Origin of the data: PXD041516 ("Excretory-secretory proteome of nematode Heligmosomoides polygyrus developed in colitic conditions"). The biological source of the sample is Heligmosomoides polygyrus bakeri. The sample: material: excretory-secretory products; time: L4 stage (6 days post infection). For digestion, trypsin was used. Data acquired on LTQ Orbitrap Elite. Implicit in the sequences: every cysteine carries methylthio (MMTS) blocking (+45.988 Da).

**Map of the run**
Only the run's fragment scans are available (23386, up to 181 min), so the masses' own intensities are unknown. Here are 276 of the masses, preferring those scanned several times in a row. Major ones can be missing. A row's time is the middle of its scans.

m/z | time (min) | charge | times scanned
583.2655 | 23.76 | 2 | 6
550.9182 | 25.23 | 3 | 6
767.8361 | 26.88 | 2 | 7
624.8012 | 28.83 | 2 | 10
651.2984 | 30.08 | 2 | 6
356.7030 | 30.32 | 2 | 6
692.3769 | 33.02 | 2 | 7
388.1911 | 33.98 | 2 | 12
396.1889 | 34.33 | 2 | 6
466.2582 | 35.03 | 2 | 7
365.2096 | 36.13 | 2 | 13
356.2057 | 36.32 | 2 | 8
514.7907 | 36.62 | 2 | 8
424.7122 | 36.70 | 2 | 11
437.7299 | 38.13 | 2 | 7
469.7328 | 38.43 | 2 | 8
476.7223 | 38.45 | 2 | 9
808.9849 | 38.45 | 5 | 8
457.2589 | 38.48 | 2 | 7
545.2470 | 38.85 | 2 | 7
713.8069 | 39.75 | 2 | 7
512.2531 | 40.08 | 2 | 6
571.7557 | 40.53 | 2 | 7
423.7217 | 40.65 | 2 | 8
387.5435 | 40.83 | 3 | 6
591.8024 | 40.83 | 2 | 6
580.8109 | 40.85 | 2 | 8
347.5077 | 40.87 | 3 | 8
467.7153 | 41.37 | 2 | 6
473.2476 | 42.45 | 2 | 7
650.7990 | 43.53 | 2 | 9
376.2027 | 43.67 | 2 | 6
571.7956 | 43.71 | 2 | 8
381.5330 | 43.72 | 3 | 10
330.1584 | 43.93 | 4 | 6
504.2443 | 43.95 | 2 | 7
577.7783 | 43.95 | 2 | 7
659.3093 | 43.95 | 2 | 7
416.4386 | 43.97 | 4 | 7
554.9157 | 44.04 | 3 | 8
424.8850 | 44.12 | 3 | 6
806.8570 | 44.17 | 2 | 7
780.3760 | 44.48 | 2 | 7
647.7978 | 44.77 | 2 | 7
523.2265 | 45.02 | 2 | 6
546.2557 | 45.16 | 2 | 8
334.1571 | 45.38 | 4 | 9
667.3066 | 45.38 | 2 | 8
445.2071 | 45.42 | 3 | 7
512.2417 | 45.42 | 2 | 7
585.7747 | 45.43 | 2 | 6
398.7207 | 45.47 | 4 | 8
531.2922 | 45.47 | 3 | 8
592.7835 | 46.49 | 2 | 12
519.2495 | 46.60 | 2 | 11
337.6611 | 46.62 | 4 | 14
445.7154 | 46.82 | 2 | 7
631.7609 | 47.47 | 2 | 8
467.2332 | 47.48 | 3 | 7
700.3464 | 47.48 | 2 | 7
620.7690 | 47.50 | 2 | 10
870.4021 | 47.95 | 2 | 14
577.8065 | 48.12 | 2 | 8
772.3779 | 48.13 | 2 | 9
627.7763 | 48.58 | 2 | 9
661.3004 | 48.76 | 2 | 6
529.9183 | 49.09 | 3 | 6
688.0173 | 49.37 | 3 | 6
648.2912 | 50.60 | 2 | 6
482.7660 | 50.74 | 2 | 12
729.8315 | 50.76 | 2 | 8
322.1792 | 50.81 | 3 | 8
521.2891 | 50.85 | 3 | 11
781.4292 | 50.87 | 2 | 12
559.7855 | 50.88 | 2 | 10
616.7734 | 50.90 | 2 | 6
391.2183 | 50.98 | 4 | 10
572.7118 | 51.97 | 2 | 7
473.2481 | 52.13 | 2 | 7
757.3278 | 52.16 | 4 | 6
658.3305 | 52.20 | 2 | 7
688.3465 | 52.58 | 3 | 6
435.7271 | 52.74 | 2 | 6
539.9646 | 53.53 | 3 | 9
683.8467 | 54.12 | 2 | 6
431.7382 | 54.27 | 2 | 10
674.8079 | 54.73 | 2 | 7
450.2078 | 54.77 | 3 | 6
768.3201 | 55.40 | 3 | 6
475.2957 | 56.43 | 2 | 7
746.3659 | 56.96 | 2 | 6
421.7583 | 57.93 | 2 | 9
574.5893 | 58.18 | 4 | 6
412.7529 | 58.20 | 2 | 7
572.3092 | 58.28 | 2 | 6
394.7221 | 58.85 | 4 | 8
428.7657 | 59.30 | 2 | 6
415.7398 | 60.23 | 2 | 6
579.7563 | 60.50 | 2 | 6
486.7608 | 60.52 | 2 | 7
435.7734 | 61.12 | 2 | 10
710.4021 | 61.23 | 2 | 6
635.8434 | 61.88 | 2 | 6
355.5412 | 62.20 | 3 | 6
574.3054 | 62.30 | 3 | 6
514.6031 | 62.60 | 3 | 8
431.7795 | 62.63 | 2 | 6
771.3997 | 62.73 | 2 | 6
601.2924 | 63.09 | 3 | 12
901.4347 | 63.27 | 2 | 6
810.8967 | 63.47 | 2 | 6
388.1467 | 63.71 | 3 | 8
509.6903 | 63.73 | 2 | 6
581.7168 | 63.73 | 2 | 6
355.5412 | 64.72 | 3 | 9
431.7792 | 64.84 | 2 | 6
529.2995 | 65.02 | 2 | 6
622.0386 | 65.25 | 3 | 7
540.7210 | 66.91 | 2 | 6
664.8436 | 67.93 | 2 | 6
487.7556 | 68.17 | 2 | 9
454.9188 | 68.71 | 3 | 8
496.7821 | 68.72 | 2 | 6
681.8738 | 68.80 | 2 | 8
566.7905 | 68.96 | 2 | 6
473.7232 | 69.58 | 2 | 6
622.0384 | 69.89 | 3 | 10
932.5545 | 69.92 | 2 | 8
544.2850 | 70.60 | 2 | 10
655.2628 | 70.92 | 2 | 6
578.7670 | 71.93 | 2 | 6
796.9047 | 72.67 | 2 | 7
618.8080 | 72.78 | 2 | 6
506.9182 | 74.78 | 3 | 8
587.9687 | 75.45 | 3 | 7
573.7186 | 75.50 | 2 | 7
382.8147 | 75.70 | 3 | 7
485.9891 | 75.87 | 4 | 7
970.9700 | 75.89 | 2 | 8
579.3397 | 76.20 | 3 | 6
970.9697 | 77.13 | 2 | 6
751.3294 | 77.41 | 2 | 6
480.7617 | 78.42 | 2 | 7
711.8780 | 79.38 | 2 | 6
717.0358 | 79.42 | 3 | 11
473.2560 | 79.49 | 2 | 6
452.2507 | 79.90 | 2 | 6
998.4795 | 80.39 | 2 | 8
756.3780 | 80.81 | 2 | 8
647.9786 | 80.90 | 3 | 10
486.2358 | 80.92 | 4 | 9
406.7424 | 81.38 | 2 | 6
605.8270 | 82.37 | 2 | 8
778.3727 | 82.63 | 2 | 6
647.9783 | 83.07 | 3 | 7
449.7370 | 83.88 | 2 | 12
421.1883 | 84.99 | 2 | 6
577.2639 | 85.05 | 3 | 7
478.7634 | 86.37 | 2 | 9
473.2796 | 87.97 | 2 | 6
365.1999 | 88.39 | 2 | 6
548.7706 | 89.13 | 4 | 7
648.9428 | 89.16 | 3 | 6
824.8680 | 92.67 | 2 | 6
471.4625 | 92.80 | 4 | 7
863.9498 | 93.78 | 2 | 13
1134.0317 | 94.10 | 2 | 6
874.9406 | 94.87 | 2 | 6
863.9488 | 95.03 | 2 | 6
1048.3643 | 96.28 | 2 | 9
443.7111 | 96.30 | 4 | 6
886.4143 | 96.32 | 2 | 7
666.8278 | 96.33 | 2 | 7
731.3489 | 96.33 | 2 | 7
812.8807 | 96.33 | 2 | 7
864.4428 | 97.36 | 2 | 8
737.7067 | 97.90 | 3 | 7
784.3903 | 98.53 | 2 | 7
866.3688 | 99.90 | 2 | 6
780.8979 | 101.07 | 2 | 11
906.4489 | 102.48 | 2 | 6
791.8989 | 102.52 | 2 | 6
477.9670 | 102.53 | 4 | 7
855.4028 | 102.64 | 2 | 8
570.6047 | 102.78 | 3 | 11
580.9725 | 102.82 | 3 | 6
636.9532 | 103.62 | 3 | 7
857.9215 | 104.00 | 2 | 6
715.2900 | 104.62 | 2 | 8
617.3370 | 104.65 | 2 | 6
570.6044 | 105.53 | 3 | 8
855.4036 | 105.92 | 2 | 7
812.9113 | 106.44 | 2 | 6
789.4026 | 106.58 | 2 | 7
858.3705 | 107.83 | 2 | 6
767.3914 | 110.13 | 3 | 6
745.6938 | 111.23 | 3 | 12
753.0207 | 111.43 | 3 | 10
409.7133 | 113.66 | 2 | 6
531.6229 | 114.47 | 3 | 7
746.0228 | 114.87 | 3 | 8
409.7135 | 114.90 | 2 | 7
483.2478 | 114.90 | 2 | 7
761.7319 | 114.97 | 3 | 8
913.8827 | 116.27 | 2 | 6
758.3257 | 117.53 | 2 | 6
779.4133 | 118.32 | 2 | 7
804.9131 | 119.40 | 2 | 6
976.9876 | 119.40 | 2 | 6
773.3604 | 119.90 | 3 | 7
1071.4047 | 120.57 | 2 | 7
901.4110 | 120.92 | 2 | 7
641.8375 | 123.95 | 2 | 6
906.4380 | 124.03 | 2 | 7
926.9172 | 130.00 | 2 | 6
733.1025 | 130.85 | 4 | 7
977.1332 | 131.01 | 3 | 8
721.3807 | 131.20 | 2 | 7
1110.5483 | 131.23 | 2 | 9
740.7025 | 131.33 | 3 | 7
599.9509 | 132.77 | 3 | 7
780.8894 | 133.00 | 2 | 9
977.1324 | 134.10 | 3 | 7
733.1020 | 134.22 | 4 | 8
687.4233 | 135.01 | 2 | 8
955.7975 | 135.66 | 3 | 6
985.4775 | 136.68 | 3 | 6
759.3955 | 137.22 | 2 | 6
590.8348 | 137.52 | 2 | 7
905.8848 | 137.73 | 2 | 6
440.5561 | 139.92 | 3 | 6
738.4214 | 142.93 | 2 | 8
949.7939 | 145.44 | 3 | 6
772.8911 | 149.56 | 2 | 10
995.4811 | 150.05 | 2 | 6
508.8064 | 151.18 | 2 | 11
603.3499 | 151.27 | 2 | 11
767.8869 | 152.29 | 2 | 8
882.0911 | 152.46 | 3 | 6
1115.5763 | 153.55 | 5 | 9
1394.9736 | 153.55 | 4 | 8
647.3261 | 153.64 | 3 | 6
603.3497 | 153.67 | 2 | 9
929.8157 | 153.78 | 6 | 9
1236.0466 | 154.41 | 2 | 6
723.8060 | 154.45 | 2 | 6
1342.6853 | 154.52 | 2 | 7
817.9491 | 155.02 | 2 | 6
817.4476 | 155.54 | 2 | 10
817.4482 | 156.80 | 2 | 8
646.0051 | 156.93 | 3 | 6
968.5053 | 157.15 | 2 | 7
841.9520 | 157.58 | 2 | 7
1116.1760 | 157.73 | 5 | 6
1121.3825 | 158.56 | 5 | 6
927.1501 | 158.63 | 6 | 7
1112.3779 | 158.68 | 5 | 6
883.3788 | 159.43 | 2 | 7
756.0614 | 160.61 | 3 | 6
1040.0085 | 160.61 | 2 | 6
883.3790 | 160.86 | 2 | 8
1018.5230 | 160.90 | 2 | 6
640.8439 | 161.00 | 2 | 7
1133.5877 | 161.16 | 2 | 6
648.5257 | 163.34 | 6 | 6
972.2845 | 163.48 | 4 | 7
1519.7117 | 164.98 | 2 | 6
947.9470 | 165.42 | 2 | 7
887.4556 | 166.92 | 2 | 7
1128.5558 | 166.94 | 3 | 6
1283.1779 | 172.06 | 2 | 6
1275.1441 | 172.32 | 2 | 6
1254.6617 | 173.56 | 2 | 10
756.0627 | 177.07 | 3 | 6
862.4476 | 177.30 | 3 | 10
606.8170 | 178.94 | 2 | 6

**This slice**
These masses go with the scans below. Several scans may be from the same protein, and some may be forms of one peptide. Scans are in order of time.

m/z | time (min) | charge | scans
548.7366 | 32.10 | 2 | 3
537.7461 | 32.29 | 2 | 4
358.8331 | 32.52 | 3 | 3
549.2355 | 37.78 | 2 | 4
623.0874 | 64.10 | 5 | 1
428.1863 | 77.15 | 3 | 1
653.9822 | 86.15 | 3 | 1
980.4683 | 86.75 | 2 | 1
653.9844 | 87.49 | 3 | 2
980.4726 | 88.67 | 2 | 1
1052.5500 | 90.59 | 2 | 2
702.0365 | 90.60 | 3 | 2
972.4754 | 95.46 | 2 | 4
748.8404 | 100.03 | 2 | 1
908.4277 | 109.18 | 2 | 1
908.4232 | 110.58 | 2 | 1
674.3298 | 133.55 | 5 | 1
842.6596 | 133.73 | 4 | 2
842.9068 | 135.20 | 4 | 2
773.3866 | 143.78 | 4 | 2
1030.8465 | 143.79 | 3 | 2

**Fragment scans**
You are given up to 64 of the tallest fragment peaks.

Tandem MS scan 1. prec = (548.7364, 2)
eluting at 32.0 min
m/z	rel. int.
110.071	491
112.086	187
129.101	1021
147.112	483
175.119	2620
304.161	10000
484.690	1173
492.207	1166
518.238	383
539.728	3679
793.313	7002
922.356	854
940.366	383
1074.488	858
Annotation: y(1) (175.119); y(2) (304.161); y(7)(2+) (484.690); b(4) (492.207); b(6) (793.313); b(7) (922.356); precursor-18(2+) (539.728); immonium R-17 (112.086)
Sequence: KPEDWDER plus a sodium ion in place of a proton (+21.982 Da), site not determined
Est. probability: 0.90

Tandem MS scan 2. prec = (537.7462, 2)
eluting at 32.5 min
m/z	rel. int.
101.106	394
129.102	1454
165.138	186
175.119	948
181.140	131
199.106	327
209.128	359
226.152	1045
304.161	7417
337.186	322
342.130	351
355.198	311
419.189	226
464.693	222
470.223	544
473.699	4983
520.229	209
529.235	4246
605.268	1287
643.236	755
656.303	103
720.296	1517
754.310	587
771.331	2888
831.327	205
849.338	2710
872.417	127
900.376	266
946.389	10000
Against scan 1, this peptide measures about 21.98 Da lighter. The peaks in common include scan 1's y(1) and y(2). Shifted by that mass, divided by the ion's charge: scan 1's b(4) to 470.223, b(6) to 771.331, b(7) to 900.376, y(7)(2+) to 473.699.
Annotation: y(1) (175.119); y(2) (304.161); y(3) (419.189); y(4) (605.268); y(5) (720.296); y(6) (849.338); y(7) (946.389); y(7)(2+) (473.699); b(2) (226.152); b(3) (355.198); b(4) (470.223); b(5) (656.303); b(6) (771.331); b(7) (900.376); y(6)-18 (831.327); y(7)-18(2+) (464.693); b(2)-17 (209.128); b(3)-18 (337.186); b(6)-17 (754.310); a(1) (101.106); precursor-17(2+) (529.235); int. PED (342.130); int. PEDWD (643.236)
Sequence: KPEDWDER
Est. probability: 0.99

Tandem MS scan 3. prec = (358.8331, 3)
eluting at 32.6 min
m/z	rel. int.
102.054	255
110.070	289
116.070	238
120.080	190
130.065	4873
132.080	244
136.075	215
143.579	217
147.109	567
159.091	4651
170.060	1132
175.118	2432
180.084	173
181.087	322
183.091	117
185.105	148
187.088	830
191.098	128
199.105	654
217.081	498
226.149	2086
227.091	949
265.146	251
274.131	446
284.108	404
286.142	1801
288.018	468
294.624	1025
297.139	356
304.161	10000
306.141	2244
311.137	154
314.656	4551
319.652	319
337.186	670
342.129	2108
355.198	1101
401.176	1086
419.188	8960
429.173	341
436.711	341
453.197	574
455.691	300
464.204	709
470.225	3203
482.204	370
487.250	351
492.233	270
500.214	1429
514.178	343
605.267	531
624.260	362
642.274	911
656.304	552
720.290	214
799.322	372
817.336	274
Same neutral mass as scan 2, at another charge and at about the same time. Recurring here: scan 2's b(3), b(4), b(5), y(1), y(2), y(3), y(4) and y(5).
Annotation: y(1) (175.118); y(2) (304.161); y(3) (419.188); y(4) (605.267); y(5) (720.290); b(3) (355.198); b(4) (470.225); b(5) (656.304); y(2)-18(2+) (143.579); y(3)-18 (401.176); y(4)-17(2+) (294.624); b(3)-18 (337.186); b(4)-17 (453.197); b(5)-18(2+) (319.652); int. PED (342.129); immonium E (102.054); immonium W (159.091)
Sequence: KPEDWDER
Est. probability: 0.99

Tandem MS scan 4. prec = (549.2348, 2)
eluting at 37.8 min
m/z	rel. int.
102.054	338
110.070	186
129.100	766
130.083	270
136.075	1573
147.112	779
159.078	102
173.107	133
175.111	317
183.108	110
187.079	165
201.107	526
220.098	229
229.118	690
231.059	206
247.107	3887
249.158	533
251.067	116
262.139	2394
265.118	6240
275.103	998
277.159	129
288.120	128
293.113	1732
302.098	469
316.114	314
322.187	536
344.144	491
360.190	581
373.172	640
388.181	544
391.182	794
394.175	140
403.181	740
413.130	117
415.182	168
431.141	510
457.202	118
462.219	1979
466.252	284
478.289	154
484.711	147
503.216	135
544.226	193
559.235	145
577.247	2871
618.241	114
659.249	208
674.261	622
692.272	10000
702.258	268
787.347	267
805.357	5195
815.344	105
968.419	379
Annotation: y(1) (147.112); y(2) (262.139); y(3) (391.182); y(4) (462.219); y(5) (577.247); y(6) (692.272); y(7) (805.357); y(7)(2+) (403.181); y(8) (968.419); y(8)(2+) (484.711); b(2) (293.113); y(3)-18 (373.172); y(5)-18 (559.235); y(6)-18 (674.261); y(7)-18 (787.347); y(7)-18(2+) (394.175); b(2)-18 (275.103); b(4)-18 (503.216); b(5)-18 (618.241); a(1) (102.054); a(2) (265.118); int. ID (229.118); int. DD (231.059); int. DDA (302.098); int. DAE (316.114); int. IDD (344.144); int. IDDA (415.182); int. DDAE (431.141); immonium Y (136.075)
Sequence: EYIDDAEDK
Est. probability: 0.99

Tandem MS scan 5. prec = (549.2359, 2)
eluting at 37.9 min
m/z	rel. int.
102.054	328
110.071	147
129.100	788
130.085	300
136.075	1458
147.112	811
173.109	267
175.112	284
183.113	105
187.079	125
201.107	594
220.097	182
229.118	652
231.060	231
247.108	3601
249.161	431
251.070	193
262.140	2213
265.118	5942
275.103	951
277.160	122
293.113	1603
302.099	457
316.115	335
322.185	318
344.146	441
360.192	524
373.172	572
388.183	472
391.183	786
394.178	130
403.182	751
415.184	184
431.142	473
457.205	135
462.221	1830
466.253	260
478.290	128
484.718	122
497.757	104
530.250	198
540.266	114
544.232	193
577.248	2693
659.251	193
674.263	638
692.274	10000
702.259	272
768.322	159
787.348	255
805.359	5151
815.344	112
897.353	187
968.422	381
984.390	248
The same precursor as scan 4 and at about the same time. The peaks in common include that scan's y(3), y(4), y(5), y(6), y(7), y(7)(2+), y(8) and y(8)(2+).
Annotation: y(1) (147.112); y(2) (262.140); y(3) (391.183); y(4) (462.221); y(5) (577.248); y(6) (692.274); y(7) (805.359); y(7)(2+) (403.182); y(8) (968.422); y(8)(2+) (484.718); b(2) (293.113); y(1)-17 (130.085); y(3)-18 (373.172); y(6)-18 (674.263); y(7)-18 (787.348); y(7)-18(2+) (394.178); b(2)-18 (275.103); b(3)-18 (388.183); a(1) (102.054); a(2) (265.118); int. ID (229.118); int. DD (231.060); int. DDA (302.099); int. DAE (316.115); int. IDD (344.146); int. IDDA (415.184); int. DDAE (431.142); immonium Y (136.075)
Sequence: EYIDDAEDK
Est. probability: 0.99

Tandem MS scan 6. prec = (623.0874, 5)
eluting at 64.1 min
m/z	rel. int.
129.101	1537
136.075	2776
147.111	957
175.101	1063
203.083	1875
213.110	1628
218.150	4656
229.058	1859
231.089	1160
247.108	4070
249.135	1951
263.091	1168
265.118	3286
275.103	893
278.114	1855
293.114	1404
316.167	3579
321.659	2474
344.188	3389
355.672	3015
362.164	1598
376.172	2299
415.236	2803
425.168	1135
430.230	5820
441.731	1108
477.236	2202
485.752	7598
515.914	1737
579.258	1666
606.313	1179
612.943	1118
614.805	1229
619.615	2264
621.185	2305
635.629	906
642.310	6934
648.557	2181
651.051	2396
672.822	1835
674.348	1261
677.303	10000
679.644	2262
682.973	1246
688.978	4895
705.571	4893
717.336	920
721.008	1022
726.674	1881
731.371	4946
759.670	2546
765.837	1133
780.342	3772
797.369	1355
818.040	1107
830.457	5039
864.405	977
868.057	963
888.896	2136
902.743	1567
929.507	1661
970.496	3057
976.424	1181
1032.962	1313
Annotation: y(1) (147.111); y(2) (218.150); y(4) (430.230); y(6) (642.310); y(6)(2+) (321.659); y(16)(3+) (635.629); y(22)(3+) (864.405); y(23)(3+) (902.743); b(2) (293.114); y(1)-18 (129.101); y(12)-17(2+) (672.822); b(2)-18 (275.103); b(13)-18(2+) (765.837); a(2) (265.118); int. PDPD (425.168); immonium Y (136.075)
Sequence: EYIDDAEDKKPEDW[+15.9949]DKPEHIPDPDAK
Est. probability: 0.15
Other possibilities: EYIDDAEDKKPEDWDKP[+15.9949]EHIPDPDAK - 0.10; EYIDDAEDKKP[+15.9949]EDWDKPEHIPDPDAK - 0.10

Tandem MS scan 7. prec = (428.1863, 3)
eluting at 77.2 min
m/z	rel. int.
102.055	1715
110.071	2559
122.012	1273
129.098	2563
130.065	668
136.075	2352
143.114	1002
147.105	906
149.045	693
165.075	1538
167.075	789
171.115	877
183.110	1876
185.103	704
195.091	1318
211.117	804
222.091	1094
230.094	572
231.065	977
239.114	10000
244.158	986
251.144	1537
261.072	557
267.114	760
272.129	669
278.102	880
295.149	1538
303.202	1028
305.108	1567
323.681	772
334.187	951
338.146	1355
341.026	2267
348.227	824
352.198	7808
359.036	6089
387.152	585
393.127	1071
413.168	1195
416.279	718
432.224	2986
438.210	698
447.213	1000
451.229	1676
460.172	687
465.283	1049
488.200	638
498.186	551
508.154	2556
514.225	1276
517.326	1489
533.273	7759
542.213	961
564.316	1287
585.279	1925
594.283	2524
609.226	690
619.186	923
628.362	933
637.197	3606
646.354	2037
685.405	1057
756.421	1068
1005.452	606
Annotation: y(3) (432.224); y(4) (533.273); y(5) (646.354); y(5)(2+) (323.681); y(8) (1005.452); b(2) (278.102); b(3) (393.127); b(4) (508.154); b(5) (637.197); b(2)-17 (261.072); b(5)-18 (619.186); int. LTH-18 (334.187); int. LTH (352.198); int. LTHL (465.283); int. KDDE (488.200); immonium E (102.055); immonium H (110.071); immonium Y (136.075)
Sequence: CKDDELTHLY
Est. probability: 0.99

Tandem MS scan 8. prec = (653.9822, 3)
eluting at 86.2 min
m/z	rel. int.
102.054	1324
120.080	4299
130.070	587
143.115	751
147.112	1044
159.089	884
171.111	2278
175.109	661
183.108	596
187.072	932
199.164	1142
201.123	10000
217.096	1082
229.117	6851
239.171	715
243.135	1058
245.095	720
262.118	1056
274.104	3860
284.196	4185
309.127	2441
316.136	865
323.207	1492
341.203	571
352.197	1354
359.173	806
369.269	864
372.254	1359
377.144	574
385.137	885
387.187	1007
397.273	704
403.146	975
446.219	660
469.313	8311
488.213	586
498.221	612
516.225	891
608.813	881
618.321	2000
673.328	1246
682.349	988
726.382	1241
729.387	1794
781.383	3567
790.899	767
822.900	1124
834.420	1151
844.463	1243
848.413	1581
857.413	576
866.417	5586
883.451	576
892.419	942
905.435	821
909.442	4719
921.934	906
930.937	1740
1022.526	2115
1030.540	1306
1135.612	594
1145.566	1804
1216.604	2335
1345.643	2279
Annotation: y(1) (147.112); y(4) (469.313); y(7) (844.463); y(8) (1030.540); y(9) (1145.566); y(10) (1216.604); y(11) (1345.643); y(11)(2+) (673.328); y(14)(2+) (822.900); y(15)(2+) (866.417); y(16)(2+) (930.937); b(2) (229.117); y(14)-64(2+) (790.899); y(15)-64(2+) (834.420); y(15)-18(2+) (857.413); y(16)-18(2+) (921.934); a(2) (201.123); int. GE (187.072); int. EI (243.135); int. ESG (274.104); int. PPK (323.207); int. SGEI (387.187); int. ESGE (403.146); immonium E (102.054); immonium W (159.089)
Sequence: VESGEIEADWDM[+15.9949]LPPKK
Est. probability: 0.99

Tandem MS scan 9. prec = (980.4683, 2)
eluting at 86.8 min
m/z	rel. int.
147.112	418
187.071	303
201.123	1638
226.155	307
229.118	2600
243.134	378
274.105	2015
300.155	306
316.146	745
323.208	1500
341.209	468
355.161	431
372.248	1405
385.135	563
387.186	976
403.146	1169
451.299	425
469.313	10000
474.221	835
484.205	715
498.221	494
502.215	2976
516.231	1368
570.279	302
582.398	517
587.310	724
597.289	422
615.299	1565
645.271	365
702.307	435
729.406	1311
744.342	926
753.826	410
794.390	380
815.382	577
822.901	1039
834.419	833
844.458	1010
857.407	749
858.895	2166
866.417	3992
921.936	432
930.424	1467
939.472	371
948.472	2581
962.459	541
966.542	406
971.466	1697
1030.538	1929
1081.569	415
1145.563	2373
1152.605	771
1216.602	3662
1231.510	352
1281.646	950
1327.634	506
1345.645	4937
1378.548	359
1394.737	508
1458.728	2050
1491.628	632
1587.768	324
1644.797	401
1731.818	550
The same neutral mass as scan 8, in a different charge state. Shared peaks include that scan's y(4), y(7), y(8), y(9), y(10), y(11), y(14)(2+) and y(15)(2+).
Annotation: y(1) (147.112); y(4) (469.313); y(5) (582.398); y(7) (844.458); y(8) (1030.538); y(9) (1145.563); y(10) (1216.602); y(11) (1345.645); y(12) (1458.728); y(13) (1587.768); y(13)(2+) (794.390); y(14) (1644.797); y(14)(2+) (822.901); y(15) (1731.818); y(15)(2+) (866.417); b(2) (229.118); b(5) (502.215); b(6) (615.299); b(7) (744.342); b(8) (815.382); b(11) (1231.510); b(12) (1378.548); b(13) (1491.628); y(8)-64 (966.542); y(9)-64 (1081.569); y(10)-64 (1152.605); y(11)-64 (1281.646); y(11)-18 (1327.634); y(12)-64 (1394.737); y(15)-64(2+) (834.419); y(15)-18(2+) (857.407); y(16)-18(2+) (921.936); b(4)-18 (355.161); b(5)-18 (484.205); b(6)-18 (597.289); a(2) (201.123); a(5) (474.221); precursor-64(2+) (948.472); precursor-18(2+) (971.466); int. GE (187.071); int. PK (226.155); int. EI (243.134); int. ESG (274.105); int. GEI (300.155); int. PPK (323.208); int. SGEI (387.186); int. ESGE (403.146)
Sequence: VESGEIEADWDM[+15.9949]LPPKK
Est. probability: 0.99

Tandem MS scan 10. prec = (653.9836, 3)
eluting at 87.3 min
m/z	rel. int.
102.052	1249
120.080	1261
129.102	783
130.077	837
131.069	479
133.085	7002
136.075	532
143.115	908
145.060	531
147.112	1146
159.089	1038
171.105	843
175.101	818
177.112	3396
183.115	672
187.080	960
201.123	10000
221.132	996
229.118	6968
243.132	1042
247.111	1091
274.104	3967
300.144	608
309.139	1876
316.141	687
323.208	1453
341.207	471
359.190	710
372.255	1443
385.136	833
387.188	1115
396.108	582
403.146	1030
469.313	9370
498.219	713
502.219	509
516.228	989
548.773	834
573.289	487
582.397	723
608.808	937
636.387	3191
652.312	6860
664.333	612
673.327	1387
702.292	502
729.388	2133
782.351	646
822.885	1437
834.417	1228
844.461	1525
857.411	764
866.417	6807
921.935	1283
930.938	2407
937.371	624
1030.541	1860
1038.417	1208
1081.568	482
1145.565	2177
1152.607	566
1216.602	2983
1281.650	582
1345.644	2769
Same precursor as scan 8. Shared peaks include that scan's y(7), y(8), y(9), y(10), y(11), y(11)(2+), y(15)(2+) and y(16)(2+).
Annotation: y(1) (147.112); y(4) (469.313); y(5) (582.397); y(7) (844.461); y(8) (1030.541); y(9) (1145.565); y(9)(2+) (573.289); y(10) (1216.602); y(10)(2+) (608.808); y(11) (1345.644); y(11)(2+) (673.327); y(15)(2+) (866.417); y(16)(2+) (930.938); b(2) (229.118); b(5) (502.219); y(1)-18 (129.102); y(9)-64 (1081.568); y(10)-64 (1152.607); y(11)-64 (1281.650); y(15)-64(2+) (834.417); y(15)-18(2+) (857.411); y(16)-18(2+) (921.935); a(2) (201.123); int. SG (145.060); int. EI (243.132); int. ESG (274.104); int. PPK (323.208); int. SGEI (387.188); int. ESGE (403.146)
Sequence: VESGEIEADWDM[+15.9949]LPPKK
Est. probability: 0.99

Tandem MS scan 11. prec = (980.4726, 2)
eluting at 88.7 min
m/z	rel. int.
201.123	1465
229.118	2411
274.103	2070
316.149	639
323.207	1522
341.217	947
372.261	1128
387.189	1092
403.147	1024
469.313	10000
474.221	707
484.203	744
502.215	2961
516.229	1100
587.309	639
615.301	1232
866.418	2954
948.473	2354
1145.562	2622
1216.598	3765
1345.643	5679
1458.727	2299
The same neutral mass as scan 10, at another charge. Recurring here: scan 10's b(2), b(5), y(4), y(9), y(10), y(11) and y(15)(2+).
Annotation: y(3) (372.261); y(4) (469.313); y(9) (1145.562); y(10) (1216.598); y(11) (1345.643); y(12) (1458.727); y(15)(2+) (866.418); b(2) (229.118); b(3) (316.149); b(5) (502.215); b(6) (615.301); b(5)-18 (484.203); a(2) (201.123); a(5) (474.221); precursor-64(2+) (948.473); int. ESG (274.103); int. PPK (323.207); int. SGEI (387.189); int. ESGE (403.147)
Sequence: VESGEIEADWDM[+15.9949]LPPKK
Est. probability: 0.98

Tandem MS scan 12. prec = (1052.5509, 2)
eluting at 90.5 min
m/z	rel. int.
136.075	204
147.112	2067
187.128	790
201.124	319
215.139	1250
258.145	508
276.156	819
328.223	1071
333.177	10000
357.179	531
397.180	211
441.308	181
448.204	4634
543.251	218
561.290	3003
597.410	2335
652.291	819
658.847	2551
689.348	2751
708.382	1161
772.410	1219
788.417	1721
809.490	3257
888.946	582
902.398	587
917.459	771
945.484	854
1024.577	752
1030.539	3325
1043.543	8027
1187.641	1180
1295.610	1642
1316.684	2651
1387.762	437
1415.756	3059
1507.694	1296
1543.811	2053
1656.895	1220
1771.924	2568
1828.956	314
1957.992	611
Annotation: y(1) (147.112); y(2) (276.156); y(3) (333.177); y(4) (448.204); y(5) (561.290); y(6) (689.348); y(7) (788.417); y(8) (917.459); y(11) (1295.610); y(13) (1507.694); y(15)(2+) (888.946); y(16)(2+) (945.484); b(2) (215.139); b(3) (328.223); b(4) (441.308); b(5) (597.410); b(7) (809.490); b(9) (1024.577); b(10) (1187.641); b(11) (1316.684); b(11)(2+) (658.847); b(12) (1415.756); b(12)(2+) (708.382); b(13) (1543.811); b(13)(2+) (772.410); b(14) (1656.895); b(15) (1771.924); b(16) (1828.956); b(17) (1957.992); y(2)-18 (258.145); a(12) (1387.762); precursor-18(2+) (1043.543); int. EVQ (357.179); immonium Y (136.075)
Sequence: TLILRPDNTYEVQIDGEK
Est. probability: 0.99

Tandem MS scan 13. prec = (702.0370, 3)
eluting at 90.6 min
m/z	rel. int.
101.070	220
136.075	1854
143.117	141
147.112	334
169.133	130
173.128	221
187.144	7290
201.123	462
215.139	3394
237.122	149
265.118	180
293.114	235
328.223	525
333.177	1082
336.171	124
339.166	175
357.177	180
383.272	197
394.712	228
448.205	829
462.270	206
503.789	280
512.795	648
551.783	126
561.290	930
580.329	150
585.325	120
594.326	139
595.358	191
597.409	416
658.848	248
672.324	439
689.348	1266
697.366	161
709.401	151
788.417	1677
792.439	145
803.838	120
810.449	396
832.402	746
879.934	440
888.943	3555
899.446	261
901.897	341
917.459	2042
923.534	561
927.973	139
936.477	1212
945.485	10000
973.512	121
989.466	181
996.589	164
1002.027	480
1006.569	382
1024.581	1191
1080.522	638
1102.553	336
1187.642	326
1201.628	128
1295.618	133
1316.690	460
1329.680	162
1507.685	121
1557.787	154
Same neutral mass as scan 12, at another charge and at about the same time. Recurring here: that scan's y(5), y(6), y(7), y(8), y(11), y(13), y(15)(2+) and y(16)(2+).
Annotation: y(1) (147.112); y(3) (333.177); y(4) (448.205); y(5) (561.290); y(6) (689.348); y(7) (788.417); y(7)(2+) (394.712); y(8) (917.459); y(9) (1080.522); y(11) (1295.618); y(13) (1507.685); y(14)(2+) (832.402); y(15)(2+) (888.943); y(16)(2+) (945.485); y(17)(2+) (1002.027); b(2) (215.139); b(3) (328.223); b(5) (597.409); b(8) (923.534); b(8)(2+) (462.270); b(9) (1024.581); b(9)(2+) (512.795); b(10) (1187.642); b(10)(2+) (594.326); b(11) (1316.690); b(11)(2+) (658.848); y(6)-17 (672.324); y(6)-18(2+) (336.171); y(8)-18 (899.446); y(15)-18(2+) (879.934); y(16)-18(2+) (936.477); b(9)-18 (1006.569); b(9)-18(2+) (503.789); b(10)-18(2+) (585.325); a(2) (187.144); a(9) (996.589); int. TY-28 (237.122); int. TY (265.118); int. YE (293.114); int. EVQ-18 (339.166); int. EVQ (357.177); immonium Q (101.070); immonium Y (136.075)
Sequence: TLILRPDNTYEVQIDGEK
Est. probability: 0.99

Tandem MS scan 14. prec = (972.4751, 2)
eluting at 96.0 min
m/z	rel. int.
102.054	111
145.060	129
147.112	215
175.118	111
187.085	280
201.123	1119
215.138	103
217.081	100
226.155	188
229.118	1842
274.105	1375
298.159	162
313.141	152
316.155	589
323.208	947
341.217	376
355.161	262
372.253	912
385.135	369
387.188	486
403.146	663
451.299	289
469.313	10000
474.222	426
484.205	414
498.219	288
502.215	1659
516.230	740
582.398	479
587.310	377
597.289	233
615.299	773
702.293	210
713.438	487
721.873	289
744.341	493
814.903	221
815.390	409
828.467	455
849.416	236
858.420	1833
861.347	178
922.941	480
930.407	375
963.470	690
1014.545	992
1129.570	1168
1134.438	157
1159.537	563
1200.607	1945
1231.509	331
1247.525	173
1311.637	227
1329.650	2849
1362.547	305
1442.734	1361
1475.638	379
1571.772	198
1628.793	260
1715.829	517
Relative to scan 9, this peptide measures about 15.99 Da lighter. Shared peaks include that scan's b(2), b(5), b(6), b(7), b(11), y(1), y(4) and y(5). Moved by the same mass: scan 9's b(12) to 1362.547, b(13) to 1475.638, y(7) to 828.467, y(8) to 1014.545, y(9) to 1129.570.
Annotation: y(1) (147.112); y(4) (469.313); y(5) (582.398); y(6) (713.438); y(7) (828.467); y(8) (1014.545); y(9) (1129.570); y(10) (1200.607); y(11) (1329.650); y(12) (1442.734); y(12)(2+) (721.873); y(13) (1571.772); y(14) (1628.793); y(14)(2+) (814.903); y(15) (1715.829); y(15)(2+) (858.420); y(16)(2+) (922.941); b(2) (229.118); b(5) (502.215); b(6) (615.299); b(7) (744.341); b(9) (930.407); b(11) (1231.509); b(12) (1362.547); b(13) (1475.638); y(11)-18 (1311.637); y(15)-18(2+) (849.416); b(4)-18 (355.161); b(5)-18 (484.205); b(6)-18 (597.289); a(2) (201.123); a(5) (474.222); precursor-18(2+) (963.470); int. SG (145.060); int. ES (217.081); int. PK (226.155); int. ESG (274.105); int. PPK (323.208); int. SGEI (387.188); int. ESGE (403.146); immonium E (102.054)
Sequence: VESGEIEADWDMLPPKK
Est. probability: 0.99

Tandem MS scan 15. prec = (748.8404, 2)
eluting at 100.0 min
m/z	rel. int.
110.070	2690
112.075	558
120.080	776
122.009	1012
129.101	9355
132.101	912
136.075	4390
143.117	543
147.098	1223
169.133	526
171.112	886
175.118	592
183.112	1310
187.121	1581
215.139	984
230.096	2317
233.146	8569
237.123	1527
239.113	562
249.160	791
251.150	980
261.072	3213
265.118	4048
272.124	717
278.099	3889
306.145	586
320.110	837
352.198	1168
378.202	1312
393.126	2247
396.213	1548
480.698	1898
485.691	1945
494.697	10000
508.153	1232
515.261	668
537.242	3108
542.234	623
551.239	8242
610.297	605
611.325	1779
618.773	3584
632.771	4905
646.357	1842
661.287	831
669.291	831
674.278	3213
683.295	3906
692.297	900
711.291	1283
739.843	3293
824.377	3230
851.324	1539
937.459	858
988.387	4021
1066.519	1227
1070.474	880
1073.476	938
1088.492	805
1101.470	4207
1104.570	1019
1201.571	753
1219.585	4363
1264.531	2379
Against scan 7, the neutral mass is about 214.13 Da heavier. Recurring here: that scan's b(2), b(3) and b(4). Shifted by that mass: that scan's b(5) to 851.324 (b(7) here), y(3) to 646.357 (y(5) here), y(8) to 1219.585 (y(10) here).
Annotation: y(1) (132.101); y(3) (396.213); y(5) (646.357); y(10) (1219.585); y(10)(2+) (610.297); b(2) (278.099); b(3) (393.126); b(4) (508.153); b(7) (851.324); b(8) (988.387); b(8)(2+) (494.697); b(9) (1101.470); b(9)(2+) (551.239); b(10) (1264.531); b(10)(2+) (632.771); b(11)(2+) (683.295); y(2)-18 (215.139); y(3)-18 (378.202); y(10)-18 (1201.571); b(2)-17 (261.072); b(8)-18(2+) (485.691); b(9)-18(2+) (542.234); a(1) (122.009); a(9) (1073.476); precursor-18(2+) (739.843); int. YT-28 (237.123); int. TH (239.113); int. HL (251.150); int. YT (265.118); int. LTH (352.198); int. THLY (515.261); immonium H (110.070); immonium Y (136.075)
Sequence: CKDDELTHLYTL
Est. probability: 0.99

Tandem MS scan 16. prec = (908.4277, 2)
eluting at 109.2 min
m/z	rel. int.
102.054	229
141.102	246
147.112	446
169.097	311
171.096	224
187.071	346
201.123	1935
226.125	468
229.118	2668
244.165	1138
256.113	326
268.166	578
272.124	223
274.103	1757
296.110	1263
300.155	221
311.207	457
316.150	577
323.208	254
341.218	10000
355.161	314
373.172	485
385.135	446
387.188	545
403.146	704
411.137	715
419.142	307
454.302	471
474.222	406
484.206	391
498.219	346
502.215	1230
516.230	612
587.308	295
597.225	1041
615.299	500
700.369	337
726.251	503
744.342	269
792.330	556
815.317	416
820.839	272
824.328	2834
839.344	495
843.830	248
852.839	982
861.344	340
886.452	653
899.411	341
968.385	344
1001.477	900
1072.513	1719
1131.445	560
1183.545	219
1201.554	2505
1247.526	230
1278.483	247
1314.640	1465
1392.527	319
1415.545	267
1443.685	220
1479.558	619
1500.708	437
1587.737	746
Relative to scan 14, the neutral mass is about 128.09 Da lighter. The peaks in common include that scan's b(2), b(5), b(6), b(7) and y(1). Shifted by that mass: that scan's y(4) to 341.218 (y(3) here), y(5) to 454.302 (y(4) here), y(7) to 700.369 (y(6) here), y(8) to 886.452 (y(7) here), y(9) to 1001.477 (y(8) here).
Annotation: y(1) (147.112); y(2) (244.165); y(3) (341.218); y(4) (454.302); y(6) (700.369); y(7) (886.452); y(8) (1001.477); y(9) (1072.513); y(10) (1201.554); y(11) (1314.640); y(12) (1443.685); y(13) (1500.708); y(14) (1587.737); b(2) (229.118); b(3) (316.150); b(4) (373.172); b(5) (502.215); b(6) (615.299); b(7) (744.342); y(3)-18 (323.208); y(10)-18 (1183.545); b(4)-18 (355.161); b(5)-18 (484.206); a(2) (201.123); a(5) (474.222); a(6) (587.308); int. GE (187.071); int. ESG (274.103); int. GEI (300.155); int. SGEI (387.188); int. ESGE (403.146); immonium E (102.054)
Sequence: VESGEIEADWDMLPPK
Est. probability: 0.99
Probably co-isolated: LGPASNM[+15.9949]YELEWDCK [z=2] - b(3) (268.166); y(2) (296.110); y(3) (411.137); y(6) (839.344); y(7) (968.385); y(8) (1131.445); y(9) (1278.483); y(10) (1392.527); y(11) (1479.558)

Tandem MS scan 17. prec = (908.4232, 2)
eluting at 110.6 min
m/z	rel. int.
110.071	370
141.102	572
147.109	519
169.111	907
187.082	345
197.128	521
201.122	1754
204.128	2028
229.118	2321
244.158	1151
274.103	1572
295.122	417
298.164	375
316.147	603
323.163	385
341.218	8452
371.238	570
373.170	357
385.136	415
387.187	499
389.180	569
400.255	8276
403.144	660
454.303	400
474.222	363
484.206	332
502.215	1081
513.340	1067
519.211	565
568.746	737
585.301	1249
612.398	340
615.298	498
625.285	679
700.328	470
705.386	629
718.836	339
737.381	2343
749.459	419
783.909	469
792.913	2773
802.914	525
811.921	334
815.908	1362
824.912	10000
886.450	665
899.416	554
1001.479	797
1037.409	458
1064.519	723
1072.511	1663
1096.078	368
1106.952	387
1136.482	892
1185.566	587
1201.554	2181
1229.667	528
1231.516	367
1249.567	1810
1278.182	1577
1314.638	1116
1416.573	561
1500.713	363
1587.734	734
Same precursor as scan 16. The peaks in common include scan 16's y(4), y(7), y(8), y(9), y(10), y(11), y(13) and y(14).
Annotation: y(3) (341.218); y(4) (454.303); y(7) (886.450); y(8) (1001.479); y(9) (1072.511); y(10) (1201.554); y(11) (1314.638); y(13) (1500.713); y(14) (1587.734); b(2) (229.118); b(3) (316.147); b(4) (373.170); b(5) (502.215); b(6) (615.298); b(11) (1231.516); b(5)-18 (484.206); a(2) (201.122); a(5) (474.222); precursor-18(2+) (899.416); int. ESG (274.103); int. SGEI (387.187); int. ESGE (403.144)
Sequence: VESGEIEADWDMLPPK
Est. probability: 0.99

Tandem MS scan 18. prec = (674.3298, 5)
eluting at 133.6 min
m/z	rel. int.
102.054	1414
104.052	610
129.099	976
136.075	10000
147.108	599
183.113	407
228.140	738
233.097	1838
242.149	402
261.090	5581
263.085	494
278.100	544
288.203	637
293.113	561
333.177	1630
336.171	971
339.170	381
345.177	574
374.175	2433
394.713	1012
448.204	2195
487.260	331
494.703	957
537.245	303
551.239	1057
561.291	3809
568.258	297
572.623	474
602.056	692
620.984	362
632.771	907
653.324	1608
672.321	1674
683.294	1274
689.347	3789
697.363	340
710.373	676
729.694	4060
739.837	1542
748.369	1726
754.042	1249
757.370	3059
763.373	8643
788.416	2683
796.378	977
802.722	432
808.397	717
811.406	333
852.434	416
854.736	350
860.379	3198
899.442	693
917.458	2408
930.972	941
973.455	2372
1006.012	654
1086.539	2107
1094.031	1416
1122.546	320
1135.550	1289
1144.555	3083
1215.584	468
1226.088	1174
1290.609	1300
Relative to scan 13, the neutral mass is about 1263.52 Da heavier. Recurring here: that scan's y(3), y(4), y(5), y(6), y(7), y(7)(2+) and y(8). Moved by the same mass, divided by the ion's charge: that scan's b(8)(2+) to 1094.031 (b(18)(2+) here), b(9)(2+) to 1144.555 (b(19)(2+) here), b(10)(2+) to 1226.088 (b(20)(2+) here), b(11)(2+) to 1290.609 (b(21)(2+) here).
Annotation: y(3) (333.177); y(4) (448.204); y(5) (561.291); y(6) (689.347); y(6)(2+) (345.177); y(7) (788.416); y(7)(2+) (394.713); y(8) (917.458); b(2) (278.100); b(9)(2+) (551.239); b(10)(2+) (632.771); b(11)(2+) (683.294); b(12)(2+) (739.837); b(13)(2+) (796.378); b(15)(2+) (930.972); b(15)(3+) (620.984); b(18)(2+) (1094.031); b(18)(3+) (729.694); b(19)(2+) (1144.555); b(19)(3+) (763.373); b(20)(2+) (1226.088); b(21)(2+) (1290.609); y(6)-17 (672.321); y(6)-18(2+) (336.171); y(8)-18 (899.442); b(19)-18(2+) (1135.550); int. QI (242.149); int. YE (293.113); immonium E (102.054); immonium Y (136.075)
Sequence: CKDDELTHLYTLILRPDNTYEVQIDGEK
Est. probability: 0.99

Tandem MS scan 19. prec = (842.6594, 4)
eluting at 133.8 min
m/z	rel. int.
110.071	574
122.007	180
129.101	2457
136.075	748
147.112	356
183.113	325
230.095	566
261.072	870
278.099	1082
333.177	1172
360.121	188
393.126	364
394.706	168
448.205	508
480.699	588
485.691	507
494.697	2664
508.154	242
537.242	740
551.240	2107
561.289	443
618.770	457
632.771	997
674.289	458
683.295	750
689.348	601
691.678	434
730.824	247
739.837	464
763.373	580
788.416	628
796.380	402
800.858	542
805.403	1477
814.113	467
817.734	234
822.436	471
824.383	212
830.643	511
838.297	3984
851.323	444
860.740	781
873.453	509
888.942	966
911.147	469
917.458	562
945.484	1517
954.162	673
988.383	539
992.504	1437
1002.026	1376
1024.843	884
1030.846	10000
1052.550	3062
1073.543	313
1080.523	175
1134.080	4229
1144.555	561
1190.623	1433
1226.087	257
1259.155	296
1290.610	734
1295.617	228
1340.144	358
Same neutral mass as scan 18, in a different charge state and at about the same time. Shared peaks include that scan's b(20)(2+), b(21)(2+), y(3), y(4), y(5), y(6), y(7) and y(8).
Annotation: y(1) (147.112); y(3) (333.177); y(4) (448.205); y(5) (561.289); y(6) (689.348); y(7) (788.416); y(8) (917.458); y(9) (1080.523); y(11) (1295.617); y(15)(2+) (888.942); y(16)(2+) (945.484); y(17)(2+) (1002.026); y(18)(2+) (1052.550); y(19)(2+) (1134.080); y(20)(2+) (1190.623); y(21)(2+) (1259.155); y(22)(3+) (873.453); y(23)(3+) (911.147); y(24)(3+) (954.162); y(25)(3+) (992.504); y(26)(3+) (1030.846); y(27)(3+) (1073.543); b(2) (278.099); b(3) (393.126); b(4) (508.154); b(7) (851.323); b(8) (988.383); b(8)(2+) (494.697); b(9)(2+) (551.240); b(10)(2+) (632.771); b(11)(2+) (683.295); b(12)(2+) (739.837); b(13)(2+) (796.380); b(17)(3+) (691.678); b(19)(2+) (1144.555); b(19)(3+) (763.373); b(20)(2+) (1226.087); b(20)(3+) (817.734); b(21)(2+) (1290.610); b(21)(3+) (860.740); b(22)(2+) (1340.144); y(1)-18 (129.101); b(2)-17 (261.072); b(8)-18(2+) (485.691); b(11)-18(2+) (674.289); a(1) (122.007); immonium H (110.071); immonium Y (136.075)
Sequence: CKDDELTHLYTLILRPDNTYEVQIDGEK
Est. probability: 0.99

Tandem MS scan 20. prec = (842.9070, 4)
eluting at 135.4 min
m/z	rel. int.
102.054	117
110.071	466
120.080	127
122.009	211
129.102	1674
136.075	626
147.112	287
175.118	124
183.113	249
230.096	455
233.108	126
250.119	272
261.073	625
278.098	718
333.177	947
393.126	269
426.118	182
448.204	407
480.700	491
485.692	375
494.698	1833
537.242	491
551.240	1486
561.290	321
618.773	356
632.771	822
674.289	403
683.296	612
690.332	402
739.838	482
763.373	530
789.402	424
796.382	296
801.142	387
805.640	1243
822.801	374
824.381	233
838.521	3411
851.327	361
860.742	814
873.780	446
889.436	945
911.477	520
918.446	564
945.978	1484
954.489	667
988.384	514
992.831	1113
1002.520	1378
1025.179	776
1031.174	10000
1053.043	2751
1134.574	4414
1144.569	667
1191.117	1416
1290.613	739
Compared with scan 18, the neutral mass is about 0.99 Da heavier. The peaks in common include that scan's b(11)(2+), b(12)(2+), b(13)(2+), b(19)(3+), b(21)(2+), y(3), y(4) and y(5). Moved by the same mass: that scan's y(6) to 690.332, y(7) to 789.402, y(8) to 918.446.
Annotation: y(1) (147.112); y(3) (333.177); y(4) (448.204); y(5) (561.290); y(6) (690.332); y(7) (789.402); y(8) (918.446); y(15)(2+) (889.436); y(16)(2+) (945.978); y(17)(2+) (1002.520); y(18)(2+) (1053.043); y(19)(2+) (1134.574); y(20)(2+) (1191.117); y(22)(3+) (873.780); y(23)(3+) (911.477); y(24)(3+) (954.489); y(25)(3+) (992.831); y(26)(3+) (1031.174); b(2) (278.098); b(3) (393.126); b(7) (851.327); b(8) (988.384); b(8)(2+) (494.698); b(9)(2+) (551.240); b(10)(2+) (632.771); b(11)(2+) (683.296); b(12)(2+) (739.838); b(13)(2+) (796.382); b(19)(3+) (763.373); b(21)(2+) (1290.613); b(21)(3+) (860.742); y(1)-18 (129.102); y(14)-17(2+) (824.381); b(2)-17 (261.073); b(8)-18(2+) (485.692); b(11)-18(2+) (674.289); a(1) (122.009); immonium E (102.054); immonium H (110.071); immonium Y (136.075)
Sequence: CKDDELTHLYTLILRPDNTYEVQ[+0.9840]IDGEK
Est. probability: 0.99

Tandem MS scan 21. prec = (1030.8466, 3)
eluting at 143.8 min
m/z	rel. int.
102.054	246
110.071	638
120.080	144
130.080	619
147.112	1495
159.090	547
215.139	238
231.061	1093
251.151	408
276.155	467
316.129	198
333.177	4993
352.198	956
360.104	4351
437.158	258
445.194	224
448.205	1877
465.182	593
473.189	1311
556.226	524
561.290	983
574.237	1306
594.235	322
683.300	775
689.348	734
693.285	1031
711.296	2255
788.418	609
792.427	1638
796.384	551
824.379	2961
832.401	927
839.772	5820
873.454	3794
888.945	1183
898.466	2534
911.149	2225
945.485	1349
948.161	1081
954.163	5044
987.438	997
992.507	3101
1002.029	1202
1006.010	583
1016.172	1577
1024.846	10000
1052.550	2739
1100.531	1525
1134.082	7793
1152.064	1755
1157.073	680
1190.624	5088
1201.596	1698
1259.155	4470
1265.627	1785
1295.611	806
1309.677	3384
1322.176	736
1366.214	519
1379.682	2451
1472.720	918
Compared with scan 19, this peptide measures about 277.09 Da lighter. The peaks in common include scan 19's y(17)(2+), y(18)(2+), y(19)(2+), y(20)(2+), y(21)(2+), y(23)(3+), y(24)(3+) and y(25)(3+). Shifted by that mass, divided by the ion's charge: scan 19's b(4) to 231.061 (b(2) here), b(7) to 574.237 (b(5) here), b(8) to 711.296 (b(6) here), b(19)(2+) to 1006.010 (b(17)(2+) here), b(21)(2+) to 1152.064 (b(19)(2+) here).
Annotation: y(1) (147.112); y(2) (276.155); y(3) (333.177); y(4) (448.205); y(5) (561.290); y(6) (689.348); y(7) (788.418); y(11) (1295.611); y(14)(2+) (832.401); y(15)(2+) (888.945); y(16)(2+) (945.485); y(17)(2+) (1002.029); y(18)(2+) (1052.550); y(19)(2+) (1134.082); y(20)(2+) (1190.624); y(21)(2+) (1259.155); y(22)(2+) (1309.677); y(23)(2+) (1366.214); y(23)(3+) (911.149); y(24)(3+) (954.163); y(25)(3+) (992.507); b(2) (231.061); b(3) (360.104); b(4) (473.189); b(5) (574.237); b(6) (711.296); b(7) (824.379); b(8) (987.438); b(13)(2+) (792.427); b(15)(2+) (898.466); b(17)(2+) (1006.010); b(19)(2+) (1152.064); b(21)(2+) (1265.627); b(22)(2+) (1322.176); b(23)(2+) (1379.682); b(25)(2+) (1472.720); b(5)-18 (556.226); b(6)-18 (693.285); a(4) (445.194); a(6) (683.300); a(7) (796.384); precursor-18(3+) (1024.846); int. LT (215.139); int. HL (251.151); int. LTH (352.198); immonium E (102.054); immonium H (110.071)
Sequence: DDELTHLYTLILRPDNTYEVQIDGEK
Est. probability: 0.99

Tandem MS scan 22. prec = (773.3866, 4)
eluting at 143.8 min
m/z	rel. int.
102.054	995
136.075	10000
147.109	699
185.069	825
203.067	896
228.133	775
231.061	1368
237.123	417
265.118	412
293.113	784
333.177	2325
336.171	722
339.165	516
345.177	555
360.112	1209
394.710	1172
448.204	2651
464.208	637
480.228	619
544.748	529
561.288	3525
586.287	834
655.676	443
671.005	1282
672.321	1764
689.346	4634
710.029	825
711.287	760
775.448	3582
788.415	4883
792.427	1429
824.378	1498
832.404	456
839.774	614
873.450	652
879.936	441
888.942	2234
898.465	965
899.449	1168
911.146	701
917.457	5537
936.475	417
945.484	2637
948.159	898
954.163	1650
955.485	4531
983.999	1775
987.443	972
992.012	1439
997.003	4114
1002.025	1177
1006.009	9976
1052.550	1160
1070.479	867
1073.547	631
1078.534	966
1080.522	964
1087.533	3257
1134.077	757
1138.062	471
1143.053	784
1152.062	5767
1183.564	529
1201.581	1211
The same neutral mass as scan 21, at another charge and at about the same time. Recurring here: that scan's y(14)(2+), y(15)(2+), y(16)(2+), y(17)(2+), y(18)(2+), y(19)(2+), y(23)(3+) and y(24)(3+).
Annotation: y(3) (333.177); y(4) (448.204); y(5) (561.288); y(6) (689.346); y(6)(2+) (345.177); y(7) (788.415); y(7)(2+) (394.710); y(8) (917.457); y(9) (1080.522); y(14)(2+) (832.404); y(15)(2+) (888.942); y(16)(2+) (945.484); y(17)(2+) (1002.025); y(18)(2+) (1052.550); y(19)(2+) (1134.077); y(21)(3+) (839.774); y(22)(3+) (873.450); y(23)(3+) (911.146); y(24)(3+) (954.163); b(2) (231.061); b(6) (711.287); b(7) (824.378); b(8) (987.443); b(9)(2+) (544.748); b(10) (1201.581); b(13)(2+) (792.427); b(15)(2+) (898.465); b(16)(2+) (955.485); b(17)(2+) (1006.009); b(17)(3+) (671.005); b(18)(2+) (1087.533); b(19)(2+) (1152.062); y(6)-17 (672.321); y(6)-18(2+) (336.171); y(8)-18 (899.449); y(15)-18(2+) (879.936); y(16)-18(2+) (936.475); b(9)-18 (1070.479); b(10)-18 (1183.564); b(17)-18(2+) (997.003); b(18)-18(2+) (1078.534); b(19)-18(2+) (1143.053); a(2) (203.067); int. VQ (228.133); int. YT-28 (237.123); int. YT (265.118); int. YE (293.113); immonium E (102.054); immonium Y (136.075)
Sequence: DDELTHLYTLILRPDNTYEVQIDGEK
Est. probability: 0.99

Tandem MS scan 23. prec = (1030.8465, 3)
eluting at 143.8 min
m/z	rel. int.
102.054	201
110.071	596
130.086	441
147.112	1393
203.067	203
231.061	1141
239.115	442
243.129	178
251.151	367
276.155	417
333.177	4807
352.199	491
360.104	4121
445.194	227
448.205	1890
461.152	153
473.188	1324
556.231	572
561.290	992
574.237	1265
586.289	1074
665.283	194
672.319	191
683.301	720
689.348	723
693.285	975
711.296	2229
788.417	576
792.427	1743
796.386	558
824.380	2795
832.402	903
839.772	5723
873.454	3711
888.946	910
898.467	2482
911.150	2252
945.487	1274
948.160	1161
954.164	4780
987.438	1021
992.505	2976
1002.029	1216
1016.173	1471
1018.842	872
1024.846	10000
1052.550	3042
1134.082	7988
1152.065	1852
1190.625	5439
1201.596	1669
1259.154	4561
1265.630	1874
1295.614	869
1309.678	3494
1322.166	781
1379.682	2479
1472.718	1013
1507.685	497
Same precursor as scan 21 and at about the same time. The peaks in common include scan 21's y(18)(2+), y(19)(2+), y(20)(2+), y(21)(2+), y(22)(2+), y(23)(3+), y(24)(3+) and y(25)(3+).
Annotation: y(1) (147.112); y(2) (276.155); y(3) (333.177); y(4) (448.205); y(5) (561.290); y(6) (689.348); y(7) (788.417); y(11) (1295.614); y(13) (1507.685); y(14)(2+) (832.402); y(15)(2+) (888.946); y(16)(2+) (945.487); y(17)(2+) (1002.029); y(18)(2+) (1052.550); y(19)(2+) (1134.082); y(20)(2+) (1190.625); y(21)(2+) (1259.154); y(22)(2+) (1309.678); y(23)(3+) (911.150); y(24)(3+) (954.164); y(25)(3+) (992.505); b(2) (231.061); b(3) (360.104); b(4) (473.188); b(5) (574.237); b(6) (711.296); b(7) (824.380); b(8) (987.438); b(13)(2+) (792.427); b(15)(2+) (898.467); b(19)(2+) (1152.065); b(21)(2+) (1265.630); b(22)(2+) (1322.166); b(23)(2+) (1379.682); b(25)(2+) (1472.718); y(1)-17 (130.086); y(6)-17 (672.319); b(5)-18 (556.231); b(6)-18 (693.285); a(2) (203.067); a(4) (445.194); a(6) (683.301); a(7) (796.386); precursor-18(3+) (1024.846); int. TH (239.115); int. HL (251.151); int. LTH (352.199); immonium E (102.054); immonium H (110.071)
Sequence: DDELTHLYTLILRPDNTYEVQIDGEK
Est. probability: 0.99

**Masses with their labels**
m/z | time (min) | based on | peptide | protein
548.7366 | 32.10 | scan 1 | KPEDWDER and a sodium ion in place of a proton (+21.982 Da), position not fixed by the fragments | crt
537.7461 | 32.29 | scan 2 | KPEDWDER | crt
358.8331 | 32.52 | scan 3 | KPEDWDER | crt
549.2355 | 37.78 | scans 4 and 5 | EYIDDAEDK | crt
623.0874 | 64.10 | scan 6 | EYIDDAEDKKPEDW[+15.9949]DKPEHIPDPDAK (only a guess) | crt, if the peptide is right
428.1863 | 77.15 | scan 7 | CKDDELTHLY | crt
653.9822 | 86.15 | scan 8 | VESGEIEADWDM[+15.9949]LPPKK | crt
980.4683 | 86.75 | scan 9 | VESGEIEADWDM[+15.9949]LPPKK | crt
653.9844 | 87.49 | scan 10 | VESGEIEADWDM[+15.9949]LPPKK | crt
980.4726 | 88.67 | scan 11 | VESGEIEADWDM[+15.9949]LPPKK | crt
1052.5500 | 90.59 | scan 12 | TLILRPDNTYEVQIDGEK | crt
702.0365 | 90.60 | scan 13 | TLILRPDNTYEVQIDGEK | crt
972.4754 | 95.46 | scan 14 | VESGEIEADWDMLPPKK | crt
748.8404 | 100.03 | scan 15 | CKDDELTHLYTL | crt
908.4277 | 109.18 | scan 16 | VESGEIEADWDMLPPK | crt
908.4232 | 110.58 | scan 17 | VESGEIEADWDMLPPK | crt
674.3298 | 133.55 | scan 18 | CKDDELTHLYTLILRPDNTYEVQIDGEK | crt
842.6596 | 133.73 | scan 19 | CKDDELTHLYTLILRPDNTYEVQIDGEK | crt
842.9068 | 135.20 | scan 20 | CKDDELTHLYTLILRPDNTYEVQ[+0.9840]IDGEK | crt
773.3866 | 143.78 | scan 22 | DDELTHLYTLILRPDNTYEVQIDGEK | crt
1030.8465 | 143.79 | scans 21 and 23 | DDELTHLYTLILRPDNTYEVQIDGEK | crt

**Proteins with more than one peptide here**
- Scans 1, 2, 3, 4, 5, 7, 8, 9, 10, 11, 12, 13, 14, 15, 16, 17, 18, 19, 20, 21, 22 and 23: 9 peptides of Calreticulin (crt, Q0VJ74). These scans cover residues 159-203 and 211-227 of its 403 residues. Scan 6 may belong here too.